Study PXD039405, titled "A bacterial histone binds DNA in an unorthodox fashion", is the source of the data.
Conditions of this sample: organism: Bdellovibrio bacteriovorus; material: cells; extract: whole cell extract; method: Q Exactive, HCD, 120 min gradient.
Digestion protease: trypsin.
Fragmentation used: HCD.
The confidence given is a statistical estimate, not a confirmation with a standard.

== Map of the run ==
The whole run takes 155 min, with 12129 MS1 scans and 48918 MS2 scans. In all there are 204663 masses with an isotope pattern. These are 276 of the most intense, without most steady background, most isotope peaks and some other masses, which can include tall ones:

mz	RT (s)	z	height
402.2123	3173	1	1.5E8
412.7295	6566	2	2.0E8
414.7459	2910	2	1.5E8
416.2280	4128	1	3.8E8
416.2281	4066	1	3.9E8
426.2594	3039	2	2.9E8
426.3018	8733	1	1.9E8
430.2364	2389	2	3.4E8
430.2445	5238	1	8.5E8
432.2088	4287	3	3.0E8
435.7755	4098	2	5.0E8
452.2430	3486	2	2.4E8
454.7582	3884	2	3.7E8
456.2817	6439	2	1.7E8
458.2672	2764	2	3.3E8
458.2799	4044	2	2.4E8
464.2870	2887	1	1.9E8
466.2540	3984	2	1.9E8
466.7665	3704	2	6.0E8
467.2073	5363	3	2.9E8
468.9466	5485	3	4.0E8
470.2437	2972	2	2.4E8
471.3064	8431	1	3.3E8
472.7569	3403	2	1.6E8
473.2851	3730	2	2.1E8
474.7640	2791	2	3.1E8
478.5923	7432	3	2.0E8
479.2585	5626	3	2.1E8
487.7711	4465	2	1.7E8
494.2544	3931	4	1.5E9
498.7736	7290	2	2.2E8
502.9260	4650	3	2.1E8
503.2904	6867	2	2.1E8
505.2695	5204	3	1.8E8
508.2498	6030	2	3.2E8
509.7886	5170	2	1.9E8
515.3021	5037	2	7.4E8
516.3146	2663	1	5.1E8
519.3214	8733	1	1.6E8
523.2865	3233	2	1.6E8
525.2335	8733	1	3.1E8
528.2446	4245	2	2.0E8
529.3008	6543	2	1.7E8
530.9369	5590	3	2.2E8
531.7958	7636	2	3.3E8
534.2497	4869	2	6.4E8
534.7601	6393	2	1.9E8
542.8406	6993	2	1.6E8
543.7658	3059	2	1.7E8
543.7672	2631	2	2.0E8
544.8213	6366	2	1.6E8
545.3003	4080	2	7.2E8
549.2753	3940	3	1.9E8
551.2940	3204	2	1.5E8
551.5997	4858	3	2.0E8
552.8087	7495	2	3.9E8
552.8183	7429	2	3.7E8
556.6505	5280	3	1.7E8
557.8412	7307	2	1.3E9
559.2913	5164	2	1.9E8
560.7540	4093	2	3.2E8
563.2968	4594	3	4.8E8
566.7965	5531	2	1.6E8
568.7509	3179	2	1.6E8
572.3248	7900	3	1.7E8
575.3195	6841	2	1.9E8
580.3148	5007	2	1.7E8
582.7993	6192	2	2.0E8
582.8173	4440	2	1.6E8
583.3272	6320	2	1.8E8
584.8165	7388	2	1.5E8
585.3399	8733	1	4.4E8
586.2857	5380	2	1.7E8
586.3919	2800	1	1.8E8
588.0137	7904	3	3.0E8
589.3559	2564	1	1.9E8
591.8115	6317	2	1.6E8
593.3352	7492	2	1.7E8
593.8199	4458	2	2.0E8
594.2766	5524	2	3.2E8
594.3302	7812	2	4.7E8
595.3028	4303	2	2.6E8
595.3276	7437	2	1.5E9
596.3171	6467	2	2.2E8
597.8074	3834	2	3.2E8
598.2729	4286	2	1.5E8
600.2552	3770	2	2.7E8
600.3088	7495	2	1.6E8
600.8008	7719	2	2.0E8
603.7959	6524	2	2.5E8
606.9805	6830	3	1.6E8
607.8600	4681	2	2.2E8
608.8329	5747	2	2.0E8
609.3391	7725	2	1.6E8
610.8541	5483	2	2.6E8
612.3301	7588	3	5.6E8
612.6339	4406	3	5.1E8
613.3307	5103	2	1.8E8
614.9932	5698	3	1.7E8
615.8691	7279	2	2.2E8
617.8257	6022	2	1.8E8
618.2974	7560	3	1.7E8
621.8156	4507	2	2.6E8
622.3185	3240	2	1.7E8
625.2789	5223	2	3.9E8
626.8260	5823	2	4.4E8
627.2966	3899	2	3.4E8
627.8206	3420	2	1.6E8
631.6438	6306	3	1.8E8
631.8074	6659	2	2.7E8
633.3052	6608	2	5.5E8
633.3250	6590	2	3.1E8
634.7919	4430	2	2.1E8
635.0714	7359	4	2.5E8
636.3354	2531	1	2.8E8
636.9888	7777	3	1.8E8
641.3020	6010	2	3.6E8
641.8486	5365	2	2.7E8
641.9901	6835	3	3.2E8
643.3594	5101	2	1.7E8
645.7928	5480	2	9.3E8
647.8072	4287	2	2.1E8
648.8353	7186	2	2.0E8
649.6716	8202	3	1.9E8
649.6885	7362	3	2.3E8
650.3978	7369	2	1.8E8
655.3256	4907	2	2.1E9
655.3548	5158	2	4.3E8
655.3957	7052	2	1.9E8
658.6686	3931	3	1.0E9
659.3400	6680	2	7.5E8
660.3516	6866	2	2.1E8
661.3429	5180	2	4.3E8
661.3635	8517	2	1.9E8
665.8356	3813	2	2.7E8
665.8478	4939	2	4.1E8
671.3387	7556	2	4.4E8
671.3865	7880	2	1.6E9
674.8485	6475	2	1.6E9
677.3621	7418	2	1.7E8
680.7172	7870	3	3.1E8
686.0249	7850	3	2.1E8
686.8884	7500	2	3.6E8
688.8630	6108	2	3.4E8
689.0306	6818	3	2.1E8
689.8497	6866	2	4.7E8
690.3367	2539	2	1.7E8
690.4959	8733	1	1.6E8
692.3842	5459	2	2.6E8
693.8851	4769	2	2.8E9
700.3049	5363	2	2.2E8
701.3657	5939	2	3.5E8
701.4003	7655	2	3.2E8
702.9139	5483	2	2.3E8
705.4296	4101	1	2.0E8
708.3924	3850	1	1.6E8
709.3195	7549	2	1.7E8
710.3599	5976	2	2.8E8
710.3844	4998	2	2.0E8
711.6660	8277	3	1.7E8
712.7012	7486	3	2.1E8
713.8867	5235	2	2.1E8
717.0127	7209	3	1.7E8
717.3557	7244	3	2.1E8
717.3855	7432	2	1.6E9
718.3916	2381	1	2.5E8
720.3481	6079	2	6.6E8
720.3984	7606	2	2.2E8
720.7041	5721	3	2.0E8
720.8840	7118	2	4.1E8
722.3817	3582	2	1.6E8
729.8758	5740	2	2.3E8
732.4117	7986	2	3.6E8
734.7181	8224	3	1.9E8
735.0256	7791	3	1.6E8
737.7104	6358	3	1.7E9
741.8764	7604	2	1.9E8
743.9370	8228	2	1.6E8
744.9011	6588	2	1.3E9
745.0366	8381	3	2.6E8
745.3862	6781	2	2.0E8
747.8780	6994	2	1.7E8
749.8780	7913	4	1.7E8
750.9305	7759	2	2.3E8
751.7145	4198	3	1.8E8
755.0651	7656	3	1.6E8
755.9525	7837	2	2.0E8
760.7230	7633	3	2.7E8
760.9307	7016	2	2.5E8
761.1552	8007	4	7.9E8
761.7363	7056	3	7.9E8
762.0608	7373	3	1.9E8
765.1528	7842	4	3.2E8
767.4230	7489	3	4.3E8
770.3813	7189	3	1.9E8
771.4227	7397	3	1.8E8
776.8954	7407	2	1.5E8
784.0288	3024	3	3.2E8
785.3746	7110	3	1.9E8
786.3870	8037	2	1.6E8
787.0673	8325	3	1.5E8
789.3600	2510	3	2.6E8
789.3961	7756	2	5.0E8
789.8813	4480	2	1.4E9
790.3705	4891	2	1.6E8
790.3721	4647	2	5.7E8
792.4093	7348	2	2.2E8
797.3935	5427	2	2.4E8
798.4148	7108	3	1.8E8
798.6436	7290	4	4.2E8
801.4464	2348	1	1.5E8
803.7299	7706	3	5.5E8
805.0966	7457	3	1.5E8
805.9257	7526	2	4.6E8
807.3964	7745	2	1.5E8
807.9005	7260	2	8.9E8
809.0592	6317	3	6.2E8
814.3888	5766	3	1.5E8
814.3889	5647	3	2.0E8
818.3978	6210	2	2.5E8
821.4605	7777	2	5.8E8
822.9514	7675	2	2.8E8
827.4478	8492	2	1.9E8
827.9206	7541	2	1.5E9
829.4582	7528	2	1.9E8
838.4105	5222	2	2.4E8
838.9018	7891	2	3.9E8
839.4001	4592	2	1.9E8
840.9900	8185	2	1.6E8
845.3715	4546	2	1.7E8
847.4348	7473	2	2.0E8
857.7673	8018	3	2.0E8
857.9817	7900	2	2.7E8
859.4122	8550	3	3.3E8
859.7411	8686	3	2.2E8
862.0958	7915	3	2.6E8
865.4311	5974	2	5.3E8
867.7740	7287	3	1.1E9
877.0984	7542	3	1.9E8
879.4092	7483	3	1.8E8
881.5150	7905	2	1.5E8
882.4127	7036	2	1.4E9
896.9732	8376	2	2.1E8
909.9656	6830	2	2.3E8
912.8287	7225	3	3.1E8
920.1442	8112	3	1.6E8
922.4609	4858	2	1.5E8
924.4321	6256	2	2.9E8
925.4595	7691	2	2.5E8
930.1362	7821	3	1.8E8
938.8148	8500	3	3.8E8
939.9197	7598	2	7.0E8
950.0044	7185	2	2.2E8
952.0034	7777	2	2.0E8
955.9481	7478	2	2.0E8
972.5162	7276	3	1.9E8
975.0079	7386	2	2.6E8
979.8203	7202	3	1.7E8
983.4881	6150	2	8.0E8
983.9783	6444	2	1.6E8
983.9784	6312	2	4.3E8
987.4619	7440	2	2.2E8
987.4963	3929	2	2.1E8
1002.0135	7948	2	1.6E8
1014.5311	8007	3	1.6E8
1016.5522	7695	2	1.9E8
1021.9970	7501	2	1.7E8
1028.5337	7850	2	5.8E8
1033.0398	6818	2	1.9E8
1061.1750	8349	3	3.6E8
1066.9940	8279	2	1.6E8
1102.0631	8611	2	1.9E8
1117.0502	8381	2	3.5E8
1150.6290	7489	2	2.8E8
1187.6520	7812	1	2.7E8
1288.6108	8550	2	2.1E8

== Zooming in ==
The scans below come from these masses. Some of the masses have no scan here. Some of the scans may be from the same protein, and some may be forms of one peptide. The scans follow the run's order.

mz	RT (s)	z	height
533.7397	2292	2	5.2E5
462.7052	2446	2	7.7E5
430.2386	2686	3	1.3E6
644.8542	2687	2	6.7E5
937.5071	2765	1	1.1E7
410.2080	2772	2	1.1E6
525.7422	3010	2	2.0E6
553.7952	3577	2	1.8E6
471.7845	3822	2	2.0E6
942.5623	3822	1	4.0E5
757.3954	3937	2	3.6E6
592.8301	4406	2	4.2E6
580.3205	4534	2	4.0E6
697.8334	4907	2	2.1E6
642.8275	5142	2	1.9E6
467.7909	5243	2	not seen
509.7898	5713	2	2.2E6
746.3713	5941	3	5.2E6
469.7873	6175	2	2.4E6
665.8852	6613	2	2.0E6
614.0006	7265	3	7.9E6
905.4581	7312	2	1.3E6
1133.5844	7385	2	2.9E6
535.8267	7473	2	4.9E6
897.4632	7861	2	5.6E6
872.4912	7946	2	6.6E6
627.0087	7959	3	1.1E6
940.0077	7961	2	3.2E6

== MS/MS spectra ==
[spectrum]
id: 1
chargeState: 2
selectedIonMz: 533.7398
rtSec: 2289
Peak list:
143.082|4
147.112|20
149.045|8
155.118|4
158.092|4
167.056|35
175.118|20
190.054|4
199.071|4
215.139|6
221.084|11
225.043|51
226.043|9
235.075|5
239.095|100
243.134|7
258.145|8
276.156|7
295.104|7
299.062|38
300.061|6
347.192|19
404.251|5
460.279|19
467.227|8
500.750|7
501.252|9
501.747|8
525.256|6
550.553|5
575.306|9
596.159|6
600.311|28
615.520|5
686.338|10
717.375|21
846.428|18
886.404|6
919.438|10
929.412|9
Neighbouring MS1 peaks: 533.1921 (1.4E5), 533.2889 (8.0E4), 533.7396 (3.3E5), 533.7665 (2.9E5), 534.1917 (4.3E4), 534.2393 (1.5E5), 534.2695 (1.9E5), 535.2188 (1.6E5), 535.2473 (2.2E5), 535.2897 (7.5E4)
Peak labels:
147.11,y1+ +K
276.16,y2+ +E
347.19,y3+ +A
460.28,y4+ +L
575.31,y5+ +D
919.44,y8+ +SEQ
235.08,b2+ +M(ox)S
258.15,y2-H2O+
686.34,y6-NH3+
Best candidate: M(ox)SEQDLAEK
Match confidence: confident, 99%

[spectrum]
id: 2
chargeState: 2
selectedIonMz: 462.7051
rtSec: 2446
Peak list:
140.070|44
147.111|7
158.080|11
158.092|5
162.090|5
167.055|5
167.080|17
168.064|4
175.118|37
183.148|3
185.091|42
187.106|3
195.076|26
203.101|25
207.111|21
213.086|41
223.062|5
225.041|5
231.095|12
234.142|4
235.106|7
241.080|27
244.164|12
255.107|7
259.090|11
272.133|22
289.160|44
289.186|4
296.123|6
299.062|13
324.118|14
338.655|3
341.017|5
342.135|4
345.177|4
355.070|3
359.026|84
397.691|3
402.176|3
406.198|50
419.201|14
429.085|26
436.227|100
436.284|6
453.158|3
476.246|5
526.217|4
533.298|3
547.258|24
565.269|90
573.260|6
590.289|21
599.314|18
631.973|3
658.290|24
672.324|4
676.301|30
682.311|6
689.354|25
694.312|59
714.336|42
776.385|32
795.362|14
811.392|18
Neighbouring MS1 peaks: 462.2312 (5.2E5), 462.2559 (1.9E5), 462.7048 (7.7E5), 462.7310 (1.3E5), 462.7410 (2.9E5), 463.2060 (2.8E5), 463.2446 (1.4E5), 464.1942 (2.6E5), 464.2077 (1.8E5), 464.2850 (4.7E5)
Peak labels:
175.12,y1+ +R
289.16,y2+ +N
436.23,y3+ +F
565.27,y4+ +E
694.31,y5+ +E
795.36,y6+ +T
231.10,b2+ +ET
158.09,y1-NH3+
272.13,y2-NH3+
419.20,y3-NH3+
547.26,y4-H2O+
676.30,y5-H2O+
338.66,y5-H2O++
213.09,b2-H2O+
203.10,a2+
241.08,int(EE-H2O)
259.09,int(EE)
Best candidate: ETEEFNR
Match confidence: confident, 99%
Looks chimeric with: FSVNNQSK/2 at m/z 462.23, with y1+ 147.11, y2+ 234.14, b2+ 235.11, y4+ 476.25, y5+ 590.29, y6+ 689.35, y7+ 776.39

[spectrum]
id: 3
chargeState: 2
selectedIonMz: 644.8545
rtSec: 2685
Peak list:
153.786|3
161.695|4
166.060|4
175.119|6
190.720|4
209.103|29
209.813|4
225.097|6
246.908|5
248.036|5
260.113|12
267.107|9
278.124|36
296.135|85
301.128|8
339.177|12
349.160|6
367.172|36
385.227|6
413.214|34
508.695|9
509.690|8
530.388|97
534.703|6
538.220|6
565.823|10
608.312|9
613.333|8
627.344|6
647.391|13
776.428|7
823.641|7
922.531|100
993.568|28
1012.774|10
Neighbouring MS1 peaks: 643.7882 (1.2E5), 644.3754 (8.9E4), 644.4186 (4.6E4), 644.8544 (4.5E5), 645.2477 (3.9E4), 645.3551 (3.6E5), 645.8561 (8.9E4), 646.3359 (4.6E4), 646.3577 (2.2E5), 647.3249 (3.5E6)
Peak labels:
413.21,y3+ +HEK
613.33,y5+ +SI
922.53,y8+ +PVL
993.57,y9+ +A
565.82,y10++ +H
296.14,b3+ +ASH
367.17,b4+ +A
278.12,b3-H2O+
349.16,b4-H2O+
339.18,a4+
209.10,int(HA)
225.10,int(SH)
267.11,int(HE)
647.39,int(PVLSIH)
Best candidate: ASHAPVLSIHEK
Match confidence: probable, 90%

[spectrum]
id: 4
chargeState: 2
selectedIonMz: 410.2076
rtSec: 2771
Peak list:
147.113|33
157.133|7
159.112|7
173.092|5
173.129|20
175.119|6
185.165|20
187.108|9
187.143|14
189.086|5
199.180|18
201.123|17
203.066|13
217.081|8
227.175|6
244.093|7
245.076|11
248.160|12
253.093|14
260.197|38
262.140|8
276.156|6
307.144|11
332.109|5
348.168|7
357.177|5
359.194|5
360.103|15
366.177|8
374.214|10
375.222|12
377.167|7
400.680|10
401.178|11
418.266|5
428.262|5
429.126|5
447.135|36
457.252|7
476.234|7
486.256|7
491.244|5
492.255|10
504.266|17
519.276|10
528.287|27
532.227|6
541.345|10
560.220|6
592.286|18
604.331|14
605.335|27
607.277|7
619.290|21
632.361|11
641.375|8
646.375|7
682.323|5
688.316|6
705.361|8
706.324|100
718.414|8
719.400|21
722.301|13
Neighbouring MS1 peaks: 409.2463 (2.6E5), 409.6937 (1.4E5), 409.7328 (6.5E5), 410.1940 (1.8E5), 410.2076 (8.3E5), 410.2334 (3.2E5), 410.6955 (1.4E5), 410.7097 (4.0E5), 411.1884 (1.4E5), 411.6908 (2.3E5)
Peak labels:
147.11,y1+ +K
260.20,y2+ +L
375.22,y3+ +D
504.27,y4+ +E
619.29,y5+ +D
706.32,y6+ +S
201.12,b2+ +IS
560.22,b5+ +DED
486.26,y4-H2O+
688.32,y6-H2O+
173.13,a2+
532.23,a5+
332.11,int(SDE)
360.10,int(DED)
447.14,int(SDED)
Best candidate: ISDEDLK
Match confidence: confident, 99%
Looks chimeric with: VDMVDDK/2 at m/z 411.19, with y2+ 262.14, y3+ 377.17, y4+ 476.23, y5+ 607.28, y6+ 722.30

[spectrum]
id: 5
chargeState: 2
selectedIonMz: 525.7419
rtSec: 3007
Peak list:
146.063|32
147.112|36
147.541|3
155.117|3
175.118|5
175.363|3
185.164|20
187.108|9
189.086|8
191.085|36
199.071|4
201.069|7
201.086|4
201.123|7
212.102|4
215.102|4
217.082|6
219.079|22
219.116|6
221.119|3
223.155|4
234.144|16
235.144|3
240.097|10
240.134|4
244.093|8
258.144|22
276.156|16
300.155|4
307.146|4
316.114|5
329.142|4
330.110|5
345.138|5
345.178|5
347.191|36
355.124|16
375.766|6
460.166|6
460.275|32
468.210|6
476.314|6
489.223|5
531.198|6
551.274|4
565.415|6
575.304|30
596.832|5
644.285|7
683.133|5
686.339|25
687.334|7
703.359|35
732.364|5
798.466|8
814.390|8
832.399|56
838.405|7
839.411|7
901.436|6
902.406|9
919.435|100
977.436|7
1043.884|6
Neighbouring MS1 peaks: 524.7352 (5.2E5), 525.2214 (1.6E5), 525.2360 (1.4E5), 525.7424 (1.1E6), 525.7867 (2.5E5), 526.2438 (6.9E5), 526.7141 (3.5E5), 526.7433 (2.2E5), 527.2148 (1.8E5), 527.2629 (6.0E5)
Relative to scan 1, this peptide measures about 16.00 Da lighter. Shared peaks include that scan's y1+, y2+, y3+, y4+, y5+ and y8+. Moved by the same mass: scan 1's b2+ to 219.08.
Peak labels:
147.11,y1+ +K
276.16,y2+ +E
347.19,y3+ +A
460.28,y4+ +L
575.30,y5+ +D
703.36,y6+ +Q
832.40,y7+ +E
919.44,y8+ +S
219.08,b2+ +MS
258.14,y2-H2O+
686.34,y6-NH3+
814.39,y7-H2O+
901.44,y8-H2O+
902.41,y8-NH3+
201.07,b2-H2O+
330.11,b3-H2O+
191.09,a2+
189.09,int(SE-CO)
199.07,int(SE-H2O)
201.09,int(AE)
217.08,int(SE)
244.09,int(QD)
300.16,int(DLA)
345.14,int(SEQ)
460.17,int(SEQD)
Best candidate: MSEQDLAEK
Match confidence: confident, 99%

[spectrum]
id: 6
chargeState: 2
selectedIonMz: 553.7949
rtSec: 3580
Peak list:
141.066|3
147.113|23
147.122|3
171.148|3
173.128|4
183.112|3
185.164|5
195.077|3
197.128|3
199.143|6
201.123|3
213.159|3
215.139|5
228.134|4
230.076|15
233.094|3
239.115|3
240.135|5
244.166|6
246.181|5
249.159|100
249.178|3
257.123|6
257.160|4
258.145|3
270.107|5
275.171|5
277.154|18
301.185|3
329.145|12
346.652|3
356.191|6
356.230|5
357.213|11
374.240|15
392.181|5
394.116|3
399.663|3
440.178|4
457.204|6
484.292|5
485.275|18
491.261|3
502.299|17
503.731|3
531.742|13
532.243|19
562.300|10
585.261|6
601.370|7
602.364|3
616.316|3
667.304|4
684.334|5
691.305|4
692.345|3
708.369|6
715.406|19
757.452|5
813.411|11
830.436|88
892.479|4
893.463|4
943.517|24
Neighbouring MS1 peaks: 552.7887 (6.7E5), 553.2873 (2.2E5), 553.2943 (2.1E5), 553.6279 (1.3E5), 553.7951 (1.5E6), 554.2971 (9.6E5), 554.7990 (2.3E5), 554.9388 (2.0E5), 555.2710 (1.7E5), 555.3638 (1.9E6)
Peak labels:
147.11,y1+ +K
246.18,y2+ +V
374.24,y3+ +Q
502.30,y4+ +Q
601.37,y5+ +V
301.19,y5++
715.41,y6+ +N
830.44,y7+ +D
943.52,y8+ +L
277.15,b2+ +YL
392.18,b3+ +D
356.23,y3-H2O+
357.21,y3-NH3+
485.28,y4-NH3+
813.41,y7-NH3+
249.16,a2+
228.13,int(VQ)
230.08,int(DN)
257.12,int(QQ)
329.15,int(DNV)
356.19,int(VQQ)
457.20,int(DNVQ)
Best candidate: YLDNVQQVK
Match confidence: confident, 99%

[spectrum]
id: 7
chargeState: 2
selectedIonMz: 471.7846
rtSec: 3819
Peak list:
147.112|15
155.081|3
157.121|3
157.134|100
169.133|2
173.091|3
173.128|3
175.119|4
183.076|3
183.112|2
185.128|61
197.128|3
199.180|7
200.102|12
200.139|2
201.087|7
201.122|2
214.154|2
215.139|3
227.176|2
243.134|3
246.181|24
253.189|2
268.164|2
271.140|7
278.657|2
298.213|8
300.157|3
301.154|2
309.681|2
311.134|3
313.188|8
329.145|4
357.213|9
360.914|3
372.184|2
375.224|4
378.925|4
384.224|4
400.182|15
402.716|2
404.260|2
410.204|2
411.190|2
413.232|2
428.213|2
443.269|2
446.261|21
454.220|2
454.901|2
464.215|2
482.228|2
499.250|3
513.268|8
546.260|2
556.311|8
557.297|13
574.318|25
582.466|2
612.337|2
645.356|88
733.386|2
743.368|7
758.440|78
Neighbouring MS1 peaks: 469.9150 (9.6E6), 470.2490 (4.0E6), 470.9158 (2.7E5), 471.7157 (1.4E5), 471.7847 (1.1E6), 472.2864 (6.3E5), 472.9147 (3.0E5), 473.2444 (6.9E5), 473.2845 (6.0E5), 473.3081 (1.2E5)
Peak labels:
147.11,y1+ +K
246.18,y2+ +V
375.22,y3+ +E
446.26,y4+ +A
574.32,y5+ +Q
645.36,y6+ +A
758.44,y7+ +L
185.13,b2+ +AL
298.21,b3+ +L
357.21,y3-H2O+
556.31,y5-H2O+
557.30,y5-NH3+
278.66,y5-H2O++
157.13,a2+
173.09,int(AE-CO)
183.08,int(AE-H2O)
199.18,int(LL-CO)
200.10,int(AQ)
201.09,int(AE)
227.18,int(LL)
271.14,int(AQA)
300.16,int(AEV)
311.13,int(QAE-H2O)
313.19,int(LAQ)
329.15,int(QAE)
384.22,int(LAQA)
400.18,int(AQAE)
428.21,int(QAEV)
Best candidate: ALLAQAEVK
Match confidence: confident, 99%

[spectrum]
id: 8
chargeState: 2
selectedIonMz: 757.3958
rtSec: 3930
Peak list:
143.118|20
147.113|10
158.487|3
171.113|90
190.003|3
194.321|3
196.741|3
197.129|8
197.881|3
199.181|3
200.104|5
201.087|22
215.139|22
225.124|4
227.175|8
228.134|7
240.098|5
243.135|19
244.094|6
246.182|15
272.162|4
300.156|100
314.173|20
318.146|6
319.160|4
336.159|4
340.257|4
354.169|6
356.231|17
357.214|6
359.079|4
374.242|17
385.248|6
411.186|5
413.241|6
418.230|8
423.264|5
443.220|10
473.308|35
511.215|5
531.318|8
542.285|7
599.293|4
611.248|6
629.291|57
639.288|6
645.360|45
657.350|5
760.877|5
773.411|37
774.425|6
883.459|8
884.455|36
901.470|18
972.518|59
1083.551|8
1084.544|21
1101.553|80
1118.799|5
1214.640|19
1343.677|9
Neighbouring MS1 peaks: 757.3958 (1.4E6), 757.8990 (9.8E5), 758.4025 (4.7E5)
Peak labels:
147.11,y1+ +K
246.18,y2+ +V
374.24,y3+ +Q
473.31,y4+ +V
645.36,y6+ +GD
773.41,y7+ +Q
901.47,y8+ +Q
972.52,y9+ +A
1101.55,y10+ +E
1214.64,y11+ +I
1343.68,y12+ +E
171.11,b2+ +VA
300.16,b3+ +E
413.24,b4+ +I
542.29,b5+ +E
356.23,y3-H2O+
357.21,y3-NH3+
883.46,y8-H2O+
884.46,y8-NH3+
1083.55,y10-H2O+
1084.54,y10-NH3+
143.12,a2+
272.16,a3+
385.25,a4+
200.10,int(AQ)
201.09,int(AE)
215.14,int(EI-CO)
225.12,int(EI-H2O)
228.13,int(VQ)
243.14,int(EI)
314.17,int(AEI)
Best candidate: VAEIEAQQGDVQVK
Match confidence: confident, 99%

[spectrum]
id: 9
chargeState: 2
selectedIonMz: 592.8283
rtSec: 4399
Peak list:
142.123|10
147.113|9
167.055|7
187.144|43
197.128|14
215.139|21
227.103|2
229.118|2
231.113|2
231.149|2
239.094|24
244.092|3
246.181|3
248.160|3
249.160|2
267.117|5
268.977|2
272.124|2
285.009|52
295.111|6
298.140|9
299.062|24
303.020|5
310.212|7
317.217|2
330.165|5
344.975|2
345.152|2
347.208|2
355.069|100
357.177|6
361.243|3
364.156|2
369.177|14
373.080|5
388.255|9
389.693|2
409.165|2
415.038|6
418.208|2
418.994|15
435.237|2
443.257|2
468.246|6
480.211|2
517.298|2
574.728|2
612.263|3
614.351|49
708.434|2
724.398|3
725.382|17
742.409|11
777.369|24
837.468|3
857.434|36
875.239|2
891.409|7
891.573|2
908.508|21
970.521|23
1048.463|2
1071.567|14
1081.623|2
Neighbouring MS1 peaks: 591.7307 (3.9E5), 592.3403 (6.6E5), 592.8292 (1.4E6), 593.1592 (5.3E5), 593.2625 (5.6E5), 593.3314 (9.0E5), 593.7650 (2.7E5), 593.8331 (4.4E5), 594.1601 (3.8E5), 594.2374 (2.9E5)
Peak labels:
147.11,y1+ +K
246.18,y2+ +V
317.22,y3+ +A
388.26,y4+ +A
517.30,y5+ +E
614.35,y6+ +P
742.41,y7+ +Q
857.43,y8+ +D
970.52,y9+ +L
1071.57,y10+ +T
215.14,b2+ +IT
724.40,y7-H2O+
725.38,y7-NH3+
197.13,b2-H2O+
310.21,b3-H2O+
187.14,a2+
272.12,int(EAA)
298.14,int(PEA)
330.17,int(TLD)
357.18,int(LDQ)
369.18,int(PEAA)
468.25,int(PEAAV)
Best candidate: ITLDQPEAAVK
Match confidence: confident, 99%
Looks chimeric with: FKAEAYILTK/2 at m/z 592.34, with y2+ 248.16, b3+ 347.21, y3+ 361.24, y7+ 837.47, y8+ 908.51

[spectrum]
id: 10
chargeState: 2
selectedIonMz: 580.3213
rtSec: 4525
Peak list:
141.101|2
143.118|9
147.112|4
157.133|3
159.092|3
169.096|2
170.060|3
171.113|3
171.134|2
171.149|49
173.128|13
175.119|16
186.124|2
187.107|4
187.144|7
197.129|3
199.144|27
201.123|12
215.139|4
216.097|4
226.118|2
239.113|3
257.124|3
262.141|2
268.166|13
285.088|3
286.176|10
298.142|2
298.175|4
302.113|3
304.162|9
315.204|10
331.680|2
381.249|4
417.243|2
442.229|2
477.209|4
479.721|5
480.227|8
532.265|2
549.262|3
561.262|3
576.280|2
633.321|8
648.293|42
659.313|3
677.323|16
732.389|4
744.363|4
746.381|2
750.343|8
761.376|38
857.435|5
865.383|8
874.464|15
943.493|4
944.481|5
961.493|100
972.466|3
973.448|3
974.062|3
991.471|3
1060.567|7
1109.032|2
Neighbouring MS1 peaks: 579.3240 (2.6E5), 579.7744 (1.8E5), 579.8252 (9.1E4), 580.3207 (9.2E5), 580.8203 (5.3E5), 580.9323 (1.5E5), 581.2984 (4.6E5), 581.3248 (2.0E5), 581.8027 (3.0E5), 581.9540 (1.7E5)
Peak labels:
175.12,y1+ +R
304.16,y2+ +E
561.26,y4+ +QE
648.29,y5+ +S
761.38,y6+ +L
874.46,y7+ +L
961.49,y8+ +S
1060.57,y9+ +V
199.14,b2+ +VV
286.18,b3+ +S
857.44,y7-NH3+
943.49,y8-H2O+
268.17,b3-H2O+
381.25,b4-H2O+
171.15,a2+
169.10,int(VS-H2O)
173.13,int(SL-CO)
187.11,int(VS)
201.12,int(SL)
216.10,int(SQ)
Best candidate: VVSLLSQEER
Match confidence: confident, 99%

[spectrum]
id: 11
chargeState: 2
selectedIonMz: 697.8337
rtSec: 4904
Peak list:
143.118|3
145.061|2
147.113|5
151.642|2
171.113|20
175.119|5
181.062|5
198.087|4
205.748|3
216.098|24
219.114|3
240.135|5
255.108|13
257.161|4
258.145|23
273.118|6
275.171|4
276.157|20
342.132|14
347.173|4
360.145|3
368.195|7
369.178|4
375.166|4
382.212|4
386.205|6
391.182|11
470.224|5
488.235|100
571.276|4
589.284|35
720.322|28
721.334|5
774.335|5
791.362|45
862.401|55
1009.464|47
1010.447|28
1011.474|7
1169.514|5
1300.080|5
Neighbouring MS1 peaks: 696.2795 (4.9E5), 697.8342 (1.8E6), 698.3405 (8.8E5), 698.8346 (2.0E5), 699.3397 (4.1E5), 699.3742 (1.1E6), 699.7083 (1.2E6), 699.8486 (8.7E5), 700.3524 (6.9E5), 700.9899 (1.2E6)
Peak labels:
147.11,y1+ +K
276.16,y2+ +E
391.18,y3+ +D
488.24,y4+ +P
589.28,y5+ +T
720.32,y6+ +M
791.36,y7+ +A
862.40,y8+ +A
1009.46,y9+ +F
171.11,b2+ +LG
258.15,b3+ +S
386.21,b4+ +Q
470.22,y4-H2O+
571.28,y5-H2O+
774.34,y7-NH3+
240.14,b3-H2O+
368.20,b4-H2O+
369.18,b4-NH3+
143.12,a2+
145.06,int(GS)
198.09,int(SQ-H2O)
216.10,int(SQ)
219.11,int(FA)
255.11,int(GSQ-H2O)
273.12,int(GSQ)
342.13,int(PDE)
347.17,int(QFA)
Best candidate: LGSQFAAMTPDEK
Match confidence: confident, 99%

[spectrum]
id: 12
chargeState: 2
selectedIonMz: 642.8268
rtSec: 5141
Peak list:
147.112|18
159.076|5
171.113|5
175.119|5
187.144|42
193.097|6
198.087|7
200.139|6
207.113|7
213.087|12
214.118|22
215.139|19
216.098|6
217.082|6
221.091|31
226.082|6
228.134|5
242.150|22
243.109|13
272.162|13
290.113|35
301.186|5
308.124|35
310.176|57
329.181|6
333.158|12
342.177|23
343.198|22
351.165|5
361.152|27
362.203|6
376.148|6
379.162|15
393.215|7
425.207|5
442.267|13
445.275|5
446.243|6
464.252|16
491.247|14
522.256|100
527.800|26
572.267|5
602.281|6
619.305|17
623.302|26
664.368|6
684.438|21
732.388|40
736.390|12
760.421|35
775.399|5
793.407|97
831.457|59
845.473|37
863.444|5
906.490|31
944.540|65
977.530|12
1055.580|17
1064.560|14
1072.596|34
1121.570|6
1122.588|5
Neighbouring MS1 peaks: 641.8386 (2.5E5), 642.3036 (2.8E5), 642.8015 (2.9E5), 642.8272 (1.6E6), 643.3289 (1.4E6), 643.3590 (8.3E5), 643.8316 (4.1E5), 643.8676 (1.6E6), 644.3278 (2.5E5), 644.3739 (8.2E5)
Peak labels:
147.11,y1+ +K
310.18,y2+ +Y
425.21,y3+ +D
522.26,y4+ +P
623.30,y5+ +T
736.39,y6+ +L
793.41,y7+ +G
906.49,y8+ +I
977.53,y9+ +A
1064.56,y10+ +S
221.09,b2+ +YG
308.12,b3+ +S
379.16,b4+ +A
775.40,y7-H2O+
290.11,b3-H2O+
361.15,b4-H2O+
193.10,a2+
351.17,a4+
159.08,int(SA)
171.11,int(IG)
187.14,int(LT-CO)
198.09,int(GSA-H2O)
213.09,int(PD)
215.14,int(LT)
216.10,int(GSA)
242.15,int(AIG)
272.16,int(SAI)
329.18,int(GSAI)
376.15,int(PDY)
Best candidate: YGSAIGLTPDYK
Match confidence: confident, 99%

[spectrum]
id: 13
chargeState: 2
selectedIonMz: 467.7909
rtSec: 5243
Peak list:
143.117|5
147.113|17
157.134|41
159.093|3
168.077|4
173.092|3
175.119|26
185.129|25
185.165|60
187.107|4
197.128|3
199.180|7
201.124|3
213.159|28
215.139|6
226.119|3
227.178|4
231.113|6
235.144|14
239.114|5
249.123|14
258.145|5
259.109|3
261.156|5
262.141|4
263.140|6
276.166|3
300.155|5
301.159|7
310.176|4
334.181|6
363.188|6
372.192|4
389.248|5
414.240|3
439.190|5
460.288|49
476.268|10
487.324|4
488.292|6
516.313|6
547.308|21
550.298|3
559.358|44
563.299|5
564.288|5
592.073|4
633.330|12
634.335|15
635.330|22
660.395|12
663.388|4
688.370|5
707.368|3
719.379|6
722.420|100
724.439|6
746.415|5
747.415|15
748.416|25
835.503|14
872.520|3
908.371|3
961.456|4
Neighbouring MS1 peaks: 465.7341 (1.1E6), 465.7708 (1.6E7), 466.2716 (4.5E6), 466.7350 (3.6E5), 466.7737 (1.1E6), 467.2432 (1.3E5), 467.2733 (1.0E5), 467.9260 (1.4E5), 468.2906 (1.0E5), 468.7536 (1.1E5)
Peak labels:
175.12,y1+ +R
276.17,y2+ +T
389.25,y3+ +L
460.29,y4+ +A
559.36,y5+ +V
722.42,y6+ +Y
835.50,y7+ +L
213.16,b2+ +VL
185.17,a2+
157.13,int(AL-CO)
185.13,int(AL)
197.13,int(LT-H2O)
215.14,int(LT)
235.14,int(YV-CO)
263.14,int(YV)
Best candidate: VLYVALTR
Match confidence: confident, 99%

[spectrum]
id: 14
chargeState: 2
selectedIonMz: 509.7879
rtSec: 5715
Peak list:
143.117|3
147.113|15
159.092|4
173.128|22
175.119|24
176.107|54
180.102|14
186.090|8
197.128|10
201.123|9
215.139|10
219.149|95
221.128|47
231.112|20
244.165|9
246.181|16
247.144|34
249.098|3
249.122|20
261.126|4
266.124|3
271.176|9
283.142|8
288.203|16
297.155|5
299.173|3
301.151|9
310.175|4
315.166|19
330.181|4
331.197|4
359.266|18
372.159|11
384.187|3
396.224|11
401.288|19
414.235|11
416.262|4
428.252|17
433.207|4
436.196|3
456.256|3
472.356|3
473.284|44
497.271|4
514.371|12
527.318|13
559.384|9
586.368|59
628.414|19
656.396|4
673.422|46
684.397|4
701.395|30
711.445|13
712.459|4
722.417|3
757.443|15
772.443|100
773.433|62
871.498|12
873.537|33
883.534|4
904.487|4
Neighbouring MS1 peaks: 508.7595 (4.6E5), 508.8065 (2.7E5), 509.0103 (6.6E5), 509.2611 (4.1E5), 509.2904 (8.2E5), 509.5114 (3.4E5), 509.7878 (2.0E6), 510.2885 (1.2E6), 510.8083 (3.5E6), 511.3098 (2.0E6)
Peak labels:
175.12,y1+ +R
288.20,y2+ +L
416.26,y4+ +GA
473.28,y5+ +G
586.37,y6+ +I
701.40,y7+ +D
871.50,y9+ +VA
247.14,b2+ +FV
433.21,b4+ +AD
271.18,y2-NH3+
456.26,y5-NH3+
219.15,a2+
299.17,int(IGGA)
Best candidate: FVADIGGALR
Match confidence: confident, 99%

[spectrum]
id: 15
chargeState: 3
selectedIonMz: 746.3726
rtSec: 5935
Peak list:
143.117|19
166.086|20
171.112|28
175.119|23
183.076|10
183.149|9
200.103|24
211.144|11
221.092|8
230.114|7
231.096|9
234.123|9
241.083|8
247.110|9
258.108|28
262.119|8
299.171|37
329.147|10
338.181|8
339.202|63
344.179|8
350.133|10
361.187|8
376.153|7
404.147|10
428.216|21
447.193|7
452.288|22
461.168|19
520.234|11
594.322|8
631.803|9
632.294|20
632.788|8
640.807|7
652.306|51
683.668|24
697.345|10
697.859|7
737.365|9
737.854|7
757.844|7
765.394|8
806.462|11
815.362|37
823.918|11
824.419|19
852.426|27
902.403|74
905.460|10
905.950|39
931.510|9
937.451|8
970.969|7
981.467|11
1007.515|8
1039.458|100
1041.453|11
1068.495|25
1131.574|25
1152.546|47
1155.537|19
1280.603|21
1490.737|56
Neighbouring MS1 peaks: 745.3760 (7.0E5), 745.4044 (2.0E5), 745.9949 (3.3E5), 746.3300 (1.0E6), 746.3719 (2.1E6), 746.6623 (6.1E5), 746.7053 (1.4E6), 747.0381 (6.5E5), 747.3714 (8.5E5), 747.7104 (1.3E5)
Peak labels:
175.12,y1+ +R
815.36,y7+
902.40,y8+ +S
1039.46,y9+ +H
520.23,y9++
1152.55,y10+ +L
1280.60,y11+ +Q
640.81,y11++
697.35,y12++ +L
1490.74,y13+ +P
823.92,y15++ +GV
905.46,y16++ +Y
171.11,b2+ +VA
299.17,b3+ +Q
428.22,b4+ +E
631.80,y11-H2O++
632.29,y11-NH3++
737.37,y13-NH3++
143.12,a2+
183.15,int(PL-CO)
200.10,int(AQ)
211.14,int(PL)
221.09,int(YG)
230.11,int(QE-CO)
258.11,int(QE)
329.15,int(AQE)
338.18,int(LHS)
339.20,int(PLQ)
350.13,int(EYG)
452.29,int(PLQL)
824.42,y15++ M+1
Best candidate: VAQEYGVPLQLHSGSGFYER
Match confidence: confident, 99%

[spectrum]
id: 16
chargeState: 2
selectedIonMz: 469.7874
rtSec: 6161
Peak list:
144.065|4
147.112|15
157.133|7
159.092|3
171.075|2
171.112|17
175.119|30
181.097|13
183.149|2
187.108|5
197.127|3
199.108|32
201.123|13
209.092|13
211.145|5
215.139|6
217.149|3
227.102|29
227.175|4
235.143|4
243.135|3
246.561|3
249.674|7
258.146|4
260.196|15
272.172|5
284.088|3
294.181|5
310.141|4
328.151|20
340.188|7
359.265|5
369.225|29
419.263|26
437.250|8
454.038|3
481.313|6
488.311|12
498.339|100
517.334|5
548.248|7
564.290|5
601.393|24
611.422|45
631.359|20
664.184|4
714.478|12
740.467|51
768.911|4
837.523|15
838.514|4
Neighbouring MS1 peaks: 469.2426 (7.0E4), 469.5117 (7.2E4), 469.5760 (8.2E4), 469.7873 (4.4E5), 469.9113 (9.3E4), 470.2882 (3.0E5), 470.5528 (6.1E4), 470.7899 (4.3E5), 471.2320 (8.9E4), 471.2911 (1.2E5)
Peak labels:
175.12,y1+ +R
498.34,y4+ +PLL
249.67,y4++
611.42,y5+ +L
740.47,y6+ +E
837.52,y7+ +P
419.26,y7++
199.11,b2+ +TP
328.15,b3+ +E
481.31,y4-NH3+
181.10,b2-H2O+
310.14,b3-H2O+
171.11,a2+
183.15,int(LP-CO)
209.09,int(PE-H2O)
211.15,int(LP)
215.14,int(EL-CO)
227.10,int(PE)
227.18,int(LL)
243.14,int(EL)
340.19,int(PEL)
Best candidate: TPELPLLR
Match confidence: confident, 99%

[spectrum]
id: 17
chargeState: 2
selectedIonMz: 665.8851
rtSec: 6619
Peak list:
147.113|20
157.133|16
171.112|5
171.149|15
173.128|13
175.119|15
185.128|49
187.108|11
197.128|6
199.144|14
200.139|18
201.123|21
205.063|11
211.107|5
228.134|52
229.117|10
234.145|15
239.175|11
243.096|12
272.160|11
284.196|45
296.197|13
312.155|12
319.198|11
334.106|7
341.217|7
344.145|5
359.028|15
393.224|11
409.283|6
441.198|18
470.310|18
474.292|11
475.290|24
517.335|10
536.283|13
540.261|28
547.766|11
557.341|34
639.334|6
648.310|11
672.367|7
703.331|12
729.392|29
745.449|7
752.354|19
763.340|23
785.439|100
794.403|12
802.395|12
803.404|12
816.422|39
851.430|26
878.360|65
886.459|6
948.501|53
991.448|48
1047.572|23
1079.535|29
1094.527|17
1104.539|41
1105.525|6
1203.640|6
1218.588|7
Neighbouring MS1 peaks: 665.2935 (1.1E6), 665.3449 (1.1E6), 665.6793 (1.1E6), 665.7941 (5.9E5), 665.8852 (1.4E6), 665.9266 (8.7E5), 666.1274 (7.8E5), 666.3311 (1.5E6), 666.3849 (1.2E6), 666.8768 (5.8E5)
Peak labels:
147.11,y1+ +K
474.29,y4+ +EVV
785.44,y7+ +PVD
393.22,y7++
948.50,y8+ +Y
1047.57,y9+ +V
185.13,b2+ +LA
284.20,b3+ +V
157.13,a2+
312.16,int(PVD)
344.15,int(VDE)
441.20,int(PVDE)
639.33,int(PVDEVV)
Best candidate: LAVVYPVDEVVK
Match confidence: confident, 99%
Looks chimeric with: DGILHSEVIDVSGDSPVVR/3 at m/z 665.35, with y1+ 175.12, y4+ 470.31, b5+ 536.28, y5+ 557.34, y6+ 672.37, y7+ 729.39, b7+ 752.35, y8+ 816.42, b8+ 851.43, b10+ 1079.54

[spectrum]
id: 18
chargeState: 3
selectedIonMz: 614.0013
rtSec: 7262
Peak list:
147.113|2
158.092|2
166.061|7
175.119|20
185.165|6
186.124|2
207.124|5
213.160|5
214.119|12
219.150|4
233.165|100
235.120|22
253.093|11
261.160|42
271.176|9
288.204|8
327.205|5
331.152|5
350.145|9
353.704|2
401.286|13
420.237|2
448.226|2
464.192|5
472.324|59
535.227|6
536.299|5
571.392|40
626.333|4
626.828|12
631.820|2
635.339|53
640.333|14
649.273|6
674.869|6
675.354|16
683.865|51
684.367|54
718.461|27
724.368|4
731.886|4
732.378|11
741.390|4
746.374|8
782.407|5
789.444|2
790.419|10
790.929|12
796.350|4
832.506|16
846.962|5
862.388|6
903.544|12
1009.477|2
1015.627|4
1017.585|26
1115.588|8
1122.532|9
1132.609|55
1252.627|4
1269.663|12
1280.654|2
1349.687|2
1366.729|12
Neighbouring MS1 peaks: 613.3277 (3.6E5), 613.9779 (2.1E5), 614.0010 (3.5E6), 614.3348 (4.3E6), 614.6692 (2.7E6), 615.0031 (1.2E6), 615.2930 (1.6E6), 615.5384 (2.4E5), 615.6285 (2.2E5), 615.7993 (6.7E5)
Peak labels:
175.12,y1+ +R
288.20,y2+ +L
401.29,y3+ +L
472.32,y4+ +A
571.39,y5+ +V
718.46,y6+ +F
832.51,y7+ +N
903.54,y8+ +A
1017.59,y9+ +N
1132.61,y10+ +D
1269.66,y11+ +H
635.34,y11++
1366.73,y12+ +P
683.87,y12++
790.42,y14++ +VN
846.96,y15++ +L
261.16,b2+ +FL
1122.53,b10+
158.09,y1-NH3+
271.18,y2-NH3+
1115.59,y10-NH3+
626.33,y11-H2O++
626.83,y11-NH3++
1349.69,y12-NH3+
675.35,y12-NH3++
731.89,y13-H2O++
732.38,y13-NH3++
233.17,a2+
185.17,int(LV-CO)
186.12,int(VN-CO)
207.12,int(PH-CO)
213.16,int(LV)
214.12,int(VN)
235.12,int(PH)
253.09,int(HD)
327.21,int(LVN)
350.15,int(PHD)
464.19,int(NPHD)
535.23,int(PHDNA)
649.27,int(PHDNAN)
684.37,y12++ M+1
Best candidate: FLVNPHDNANFVALLR
Match confidence: confident, 99%

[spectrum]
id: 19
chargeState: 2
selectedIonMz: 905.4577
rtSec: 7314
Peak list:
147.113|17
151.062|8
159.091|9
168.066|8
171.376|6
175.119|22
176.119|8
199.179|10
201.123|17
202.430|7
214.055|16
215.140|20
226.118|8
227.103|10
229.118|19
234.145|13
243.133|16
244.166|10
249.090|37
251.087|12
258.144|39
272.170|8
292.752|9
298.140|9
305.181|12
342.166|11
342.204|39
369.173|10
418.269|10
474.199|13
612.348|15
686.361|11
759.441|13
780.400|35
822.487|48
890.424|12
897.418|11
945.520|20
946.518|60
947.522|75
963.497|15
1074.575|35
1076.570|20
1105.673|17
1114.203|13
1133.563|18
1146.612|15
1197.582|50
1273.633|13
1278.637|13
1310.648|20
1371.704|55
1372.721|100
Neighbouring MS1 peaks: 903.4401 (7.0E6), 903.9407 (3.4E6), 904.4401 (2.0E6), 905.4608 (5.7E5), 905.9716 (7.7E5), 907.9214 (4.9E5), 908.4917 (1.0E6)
Peak labels:
147.11,y1+ +K
234.15,y2+ +S
305.18,y3+ +A
418.27,y4+ +L
963.50,y9+
1310.65,y12+ +LSM(ox)
243.13,b2+ +LE
1133.56,y11-CH4SO+
369.17,b4-H2O+
215.14,a2+
Best candidate: LESGLLSM(ox)SDLETLASK
Match confidence: confident, 99%

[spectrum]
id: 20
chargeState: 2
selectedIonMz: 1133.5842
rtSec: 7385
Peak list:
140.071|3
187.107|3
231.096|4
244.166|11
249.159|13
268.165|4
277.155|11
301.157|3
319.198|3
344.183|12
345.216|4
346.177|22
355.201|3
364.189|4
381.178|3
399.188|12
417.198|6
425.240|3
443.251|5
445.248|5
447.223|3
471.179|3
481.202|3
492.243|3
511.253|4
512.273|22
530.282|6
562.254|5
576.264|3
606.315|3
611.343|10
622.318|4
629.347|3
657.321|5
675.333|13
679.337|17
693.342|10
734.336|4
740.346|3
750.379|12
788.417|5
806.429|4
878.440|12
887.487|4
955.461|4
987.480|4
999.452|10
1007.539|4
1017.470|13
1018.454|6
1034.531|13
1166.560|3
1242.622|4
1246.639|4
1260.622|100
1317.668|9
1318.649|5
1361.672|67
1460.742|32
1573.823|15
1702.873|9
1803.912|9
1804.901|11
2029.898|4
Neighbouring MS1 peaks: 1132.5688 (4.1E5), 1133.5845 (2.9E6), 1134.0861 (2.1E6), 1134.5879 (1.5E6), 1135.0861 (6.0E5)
Peak labels:
244.17,y2+ +PK
345.22,y3+ +T
622.32,y6+ +GGY
679.34,y7+ +G
750.38,y8+ +A
878.44,y9+ +Q
1034.53,y11+ +GV
1260.62,y13+ +PE
1361.67,y14+ +T
1460.74,y15+ +V
1573.82,y16+ +L
1702.87,y17+ +E
1803.91,y18+ +T
277.16,b2+ +YI
364.19,b3+ +S
693.34,b6+ +VTE
806.43,b7+ +L
1242.62,y13-H2O+
346.18,b3-H2O+
445.25,b4-H2O+
675.33,b6-H2O+
788.42,b7-H2O+
887.49,b8-H2O+
249.16,a2+
187.11,int(SV)
231.10,int(TE)
344.18,int(TEL)
417.20,int(SVTE)
443.25,int(VTEL)
511.25,int(PEGVQ)
1804.90,y18+ M+1
Best candidate: YISVTELVTPEGVQAGGGYTPK
Match confidence: confident, 99%

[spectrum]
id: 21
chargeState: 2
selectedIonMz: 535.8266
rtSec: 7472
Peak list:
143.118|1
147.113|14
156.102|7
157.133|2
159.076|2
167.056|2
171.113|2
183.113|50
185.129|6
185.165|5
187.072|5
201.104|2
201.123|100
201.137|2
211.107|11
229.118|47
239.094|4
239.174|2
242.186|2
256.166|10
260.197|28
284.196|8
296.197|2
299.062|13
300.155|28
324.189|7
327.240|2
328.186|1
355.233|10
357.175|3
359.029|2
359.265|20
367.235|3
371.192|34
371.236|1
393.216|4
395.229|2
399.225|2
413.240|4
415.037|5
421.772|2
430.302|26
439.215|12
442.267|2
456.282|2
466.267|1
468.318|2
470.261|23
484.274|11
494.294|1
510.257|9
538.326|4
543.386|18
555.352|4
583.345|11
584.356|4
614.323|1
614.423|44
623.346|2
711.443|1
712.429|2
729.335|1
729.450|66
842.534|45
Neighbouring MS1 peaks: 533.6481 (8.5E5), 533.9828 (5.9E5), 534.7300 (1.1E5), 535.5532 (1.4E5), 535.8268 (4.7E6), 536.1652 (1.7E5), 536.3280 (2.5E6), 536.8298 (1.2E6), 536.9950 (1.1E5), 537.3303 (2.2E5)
Peak labels:
147.11,y1+ +K
260.20,y2+ +L
359.27,y3+ +V
430.30,y4+ +A
543.39,y5+ +L
614.42,y6+ +A
729.45,y7+ +D
842.53,y8+ +L
421.77,y8++
229.12,b2+ +EV
242.19,y2-H2O+
711.44,y7-H2O+
712.43,y7-NH3+
211.11,b2-H2O+
324.19,b3-H2O+
439.22,b4-H2O+
510.26,b5-H2O+
201.12,a2+
143.12,int(AV-CO)
157.13,int(AL-CO)
159.08,int(DA-CO)
171.11,int(AV)
185.13,int(AL)
187.07,int(DA)
256.17,int(ALA)
284.20,int(LAV)
300.16,int(LDA)
328.19,int(VLD)
355.23,int(ALAV)
371.19,int(DALA)
399.23,int(VLDA)
413.24,int(LDAL)
Best candidate: EVLDALAVLK
Match confidence: confident, 99%

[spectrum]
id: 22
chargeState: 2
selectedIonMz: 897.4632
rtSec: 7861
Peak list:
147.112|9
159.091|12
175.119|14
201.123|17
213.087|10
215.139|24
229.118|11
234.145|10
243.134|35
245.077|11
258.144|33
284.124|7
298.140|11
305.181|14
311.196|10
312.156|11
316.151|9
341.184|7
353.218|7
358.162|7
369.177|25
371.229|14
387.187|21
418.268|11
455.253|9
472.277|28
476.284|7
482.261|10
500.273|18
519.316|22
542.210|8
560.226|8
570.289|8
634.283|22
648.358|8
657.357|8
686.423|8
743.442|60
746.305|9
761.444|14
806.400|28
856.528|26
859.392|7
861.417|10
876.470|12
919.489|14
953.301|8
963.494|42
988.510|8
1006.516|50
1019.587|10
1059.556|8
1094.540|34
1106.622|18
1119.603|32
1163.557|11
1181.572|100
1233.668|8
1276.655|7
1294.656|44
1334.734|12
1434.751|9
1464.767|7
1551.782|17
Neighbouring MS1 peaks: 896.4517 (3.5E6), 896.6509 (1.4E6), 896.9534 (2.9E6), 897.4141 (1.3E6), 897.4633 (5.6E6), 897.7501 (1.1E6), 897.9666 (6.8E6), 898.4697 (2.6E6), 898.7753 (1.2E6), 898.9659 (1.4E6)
Compared with scan 19, the neutral mass is about 15.99 Da lighter. Recurring here: that scan's b2+, y1+, y2+, y3+, y4+ and y9+. Shifted by that mass: that scan's y12+ to 1294.66.
Peak labels:
147.11,y1+ +K
234.15,y2+ +S
305.18,y3+ +A
418.27,y4+ +L
519.32,y5+ +T
648.36,y6+ +E
761.44,y7+ +L
876.47,y8+ +D
963.49,y9+ +S
482.26,y9++
1094.54,y10+ +M
1181.57,y11+ +S
1294.66,y12+ +L
1464.77,y14+ +GL
1551.78,y15+ +S
243.13,b2+ +LE
387.19,b4+ +SG
500.27,b5+ +L
743.44,y7-H2O+
1163.56,y11-H2O+
1276.66,y12-H2O+
312.16,b3-H2O+
369.18,b4-H2O+
215.14,a2+
472.28,a5+
201.12,int(LS)
229.12,int(DL)
258.14,int(SGL)
298.14,int(SDL-H2O)
316.15,int(SDL)
358.16,int(DLE)
371.23,int(SGLL)
Best candidate: LESGLLSMSDLETLASK
Match confidence: confident, 99%
Looks chimeric with: LPGELFISMAPDVGTSTNLNPAM(ox)DGK/3 at m/z 897.77, with y6+ 634.28, b6+ 657.36, y8+ 861.42, b10+ 1059.56

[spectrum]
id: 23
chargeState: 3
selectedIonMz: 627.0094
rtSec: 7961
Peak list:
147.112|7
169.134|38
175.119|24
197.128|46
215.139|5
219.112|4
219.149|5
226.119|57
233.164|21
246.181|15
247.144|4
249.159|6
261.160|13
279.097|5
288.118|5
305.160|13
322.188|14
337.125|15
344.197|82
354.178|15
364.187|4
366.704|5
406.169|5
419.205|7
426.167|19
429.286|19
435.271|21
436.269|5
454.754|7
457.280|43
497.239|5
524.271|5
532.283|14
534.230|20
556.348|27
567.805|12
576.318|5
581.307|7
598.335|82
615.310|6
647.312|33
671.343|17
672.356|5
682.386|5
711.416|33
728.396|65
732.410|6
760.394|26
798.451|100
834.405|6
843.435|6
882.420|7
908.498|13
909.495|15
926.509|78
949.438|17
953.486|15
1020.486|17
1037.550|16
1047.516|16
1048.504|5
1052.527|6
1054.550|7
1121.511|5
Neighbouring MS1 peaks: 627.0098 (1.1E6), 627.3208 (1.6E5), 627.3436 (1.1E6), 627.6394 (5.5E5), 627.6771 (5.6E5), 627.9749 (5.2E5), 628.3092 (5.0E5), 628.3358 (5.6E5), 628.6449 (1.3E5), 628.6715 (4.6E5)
Peak labels:
175.12,y1+ +R
322.19,y2+ +F
435.27,y3+ +L
598.34,y4+ +Y
711.42,y5+ +I
798.45,y6+ +S
926.51,y7+ +Q
576.32,y9++ +PQ
197.13,b2+ +PV
344.20,b3+ +F
457.28,b4+ +I
556.35,b5+ +V
728.40,b7+ +GD
305.16,y2-NH3+
581.31,y4-NH3+
908.50,y7-H2O+
454.75,y7-H2O++
1037.55,y8-NH3+
567.81,y9-NH3++
169.13,a2+
429.29,a4+
219.15,int(VF-CO)
226.12,int(PQ)
233.16,int(FI-CO)
247.14,int(VF)
261.16,int(FI)
354.18,int(PQQ)
364.19,int(SIY)
Best candidate: PVFIVGDPQQSIYLFR
Match confidence: confident, 98%

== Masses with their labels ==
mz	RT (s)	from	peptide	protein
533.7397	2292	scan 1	M(ox)SEQDLAEK	DNA 3'-5' helicase (Q6MIL6)
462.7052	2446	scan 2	ETEEFNR	DNA 3'-5' helicase (Q6MIL6)
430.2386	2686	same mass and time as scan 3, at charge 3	ASHAPVLSIHEK	DNA 3'-5' helicase (Q6MIL6)
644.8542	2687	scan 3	ASHAPVLSIHEK	DNA 3'-5' helicase (Q6MIL6)
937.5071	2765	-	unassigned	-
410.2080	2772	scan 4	ISDEDLK	DNA 3'-5' helicase (Q6MIL6)
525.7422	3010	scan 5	MSEQDLAEK	DNA 3'-5' helicase (Q6MIL6)
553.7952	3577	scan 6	YLDNVQQVK	DNA 3'-5' helicase (Q6MIL6)
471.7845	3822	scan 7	ALLAQAEVK	DNA 3'-5' helicase (Q6MIL6)
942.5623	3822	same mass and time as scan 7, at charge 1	ALLAQAEVK	DNA 3'-5' helicase (Q6MIL6)
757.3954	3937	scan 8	VAEIEAQQGDVQVK	DNA 3'-5' helicase (Q6MIL6)
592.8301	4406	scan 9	ITLDQPEAAVK	DNA 3'-5' helicase (Q6MIL6)
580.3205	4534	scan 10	VVSLLSQEER	DNA 3'-5' helicase (Q6MIL6)
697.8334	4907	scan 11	LGSQFAAMTPDEK	DNA 3'-5' helicase (Q6MIL6)
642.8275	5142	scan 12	YGSAIGLTPDYK	DNA 3'-5' helicase (Q6MIL6)
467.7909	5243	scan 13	VLYVALTR	DNA 3'-5' helicase (Q6MIL6)
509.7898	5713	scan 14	FVADIGGALR	DNA 3'-5' helicase (Q6MIL6)
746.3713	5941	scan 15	VAQEYGVPLQLHSGSGFYER	DNA 3'-5' helicase (Q6MIL6)
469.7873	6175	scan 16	TPELPLLR	DNA 3'-5' helicase (Q6MIL6)
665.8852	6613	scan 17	LAVVYPVDEVVK	DNA 3'-5' helicase (Q6MIL6)
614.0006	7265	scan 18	FLVNPHDNANFVALLR	DNA 3'-5' helicase (Q6MIL6)
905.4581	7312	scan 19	LESGLLSM(ox)SDLETLASK	DNA 3'-5' helicase (Q6MIL6)
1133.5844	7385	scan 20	YISVTELVTPEGVQAGGGYTPK	DNA 3'-5' helicase (Q6MIL6)
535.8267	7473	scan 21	EVLDALAVLK	DNA 3'-5' helicase (Q6MIL6)
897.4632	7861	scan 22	LESGLLSMSDLETLASK	DNA 3'-5' helicase (Q6MIL6)
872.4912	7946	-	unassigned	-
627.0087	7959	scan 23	PVFIVGDPQQSIYLFR	DNA 3'-5' helicase (Q6MIL6)
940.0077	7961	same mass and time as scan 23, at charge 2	PVFIVGDPQQSIYLFR	DNA 3'-5' helicase (Q6MIL6)

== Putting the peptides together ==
- Scans 1, 2, 3, 4, 5, 6, 7, 8, 9, 10, 11, 12, 13, 14, 15, 16, 17, 18, 19, 20, 21, 22 and 23: 21 peptides of DNA 3'-5' helicase (Bd3139, Q6MIL6). These scans cover residues 82-93, 162-171, 286-313, 345-360, 371-384, 405-417, 481-500, 502-527, 571-579, 614-623, 687-698, 731-745, 795-803, 819-840, 875-881, 890-897 and 963-983 of its 1007 residues.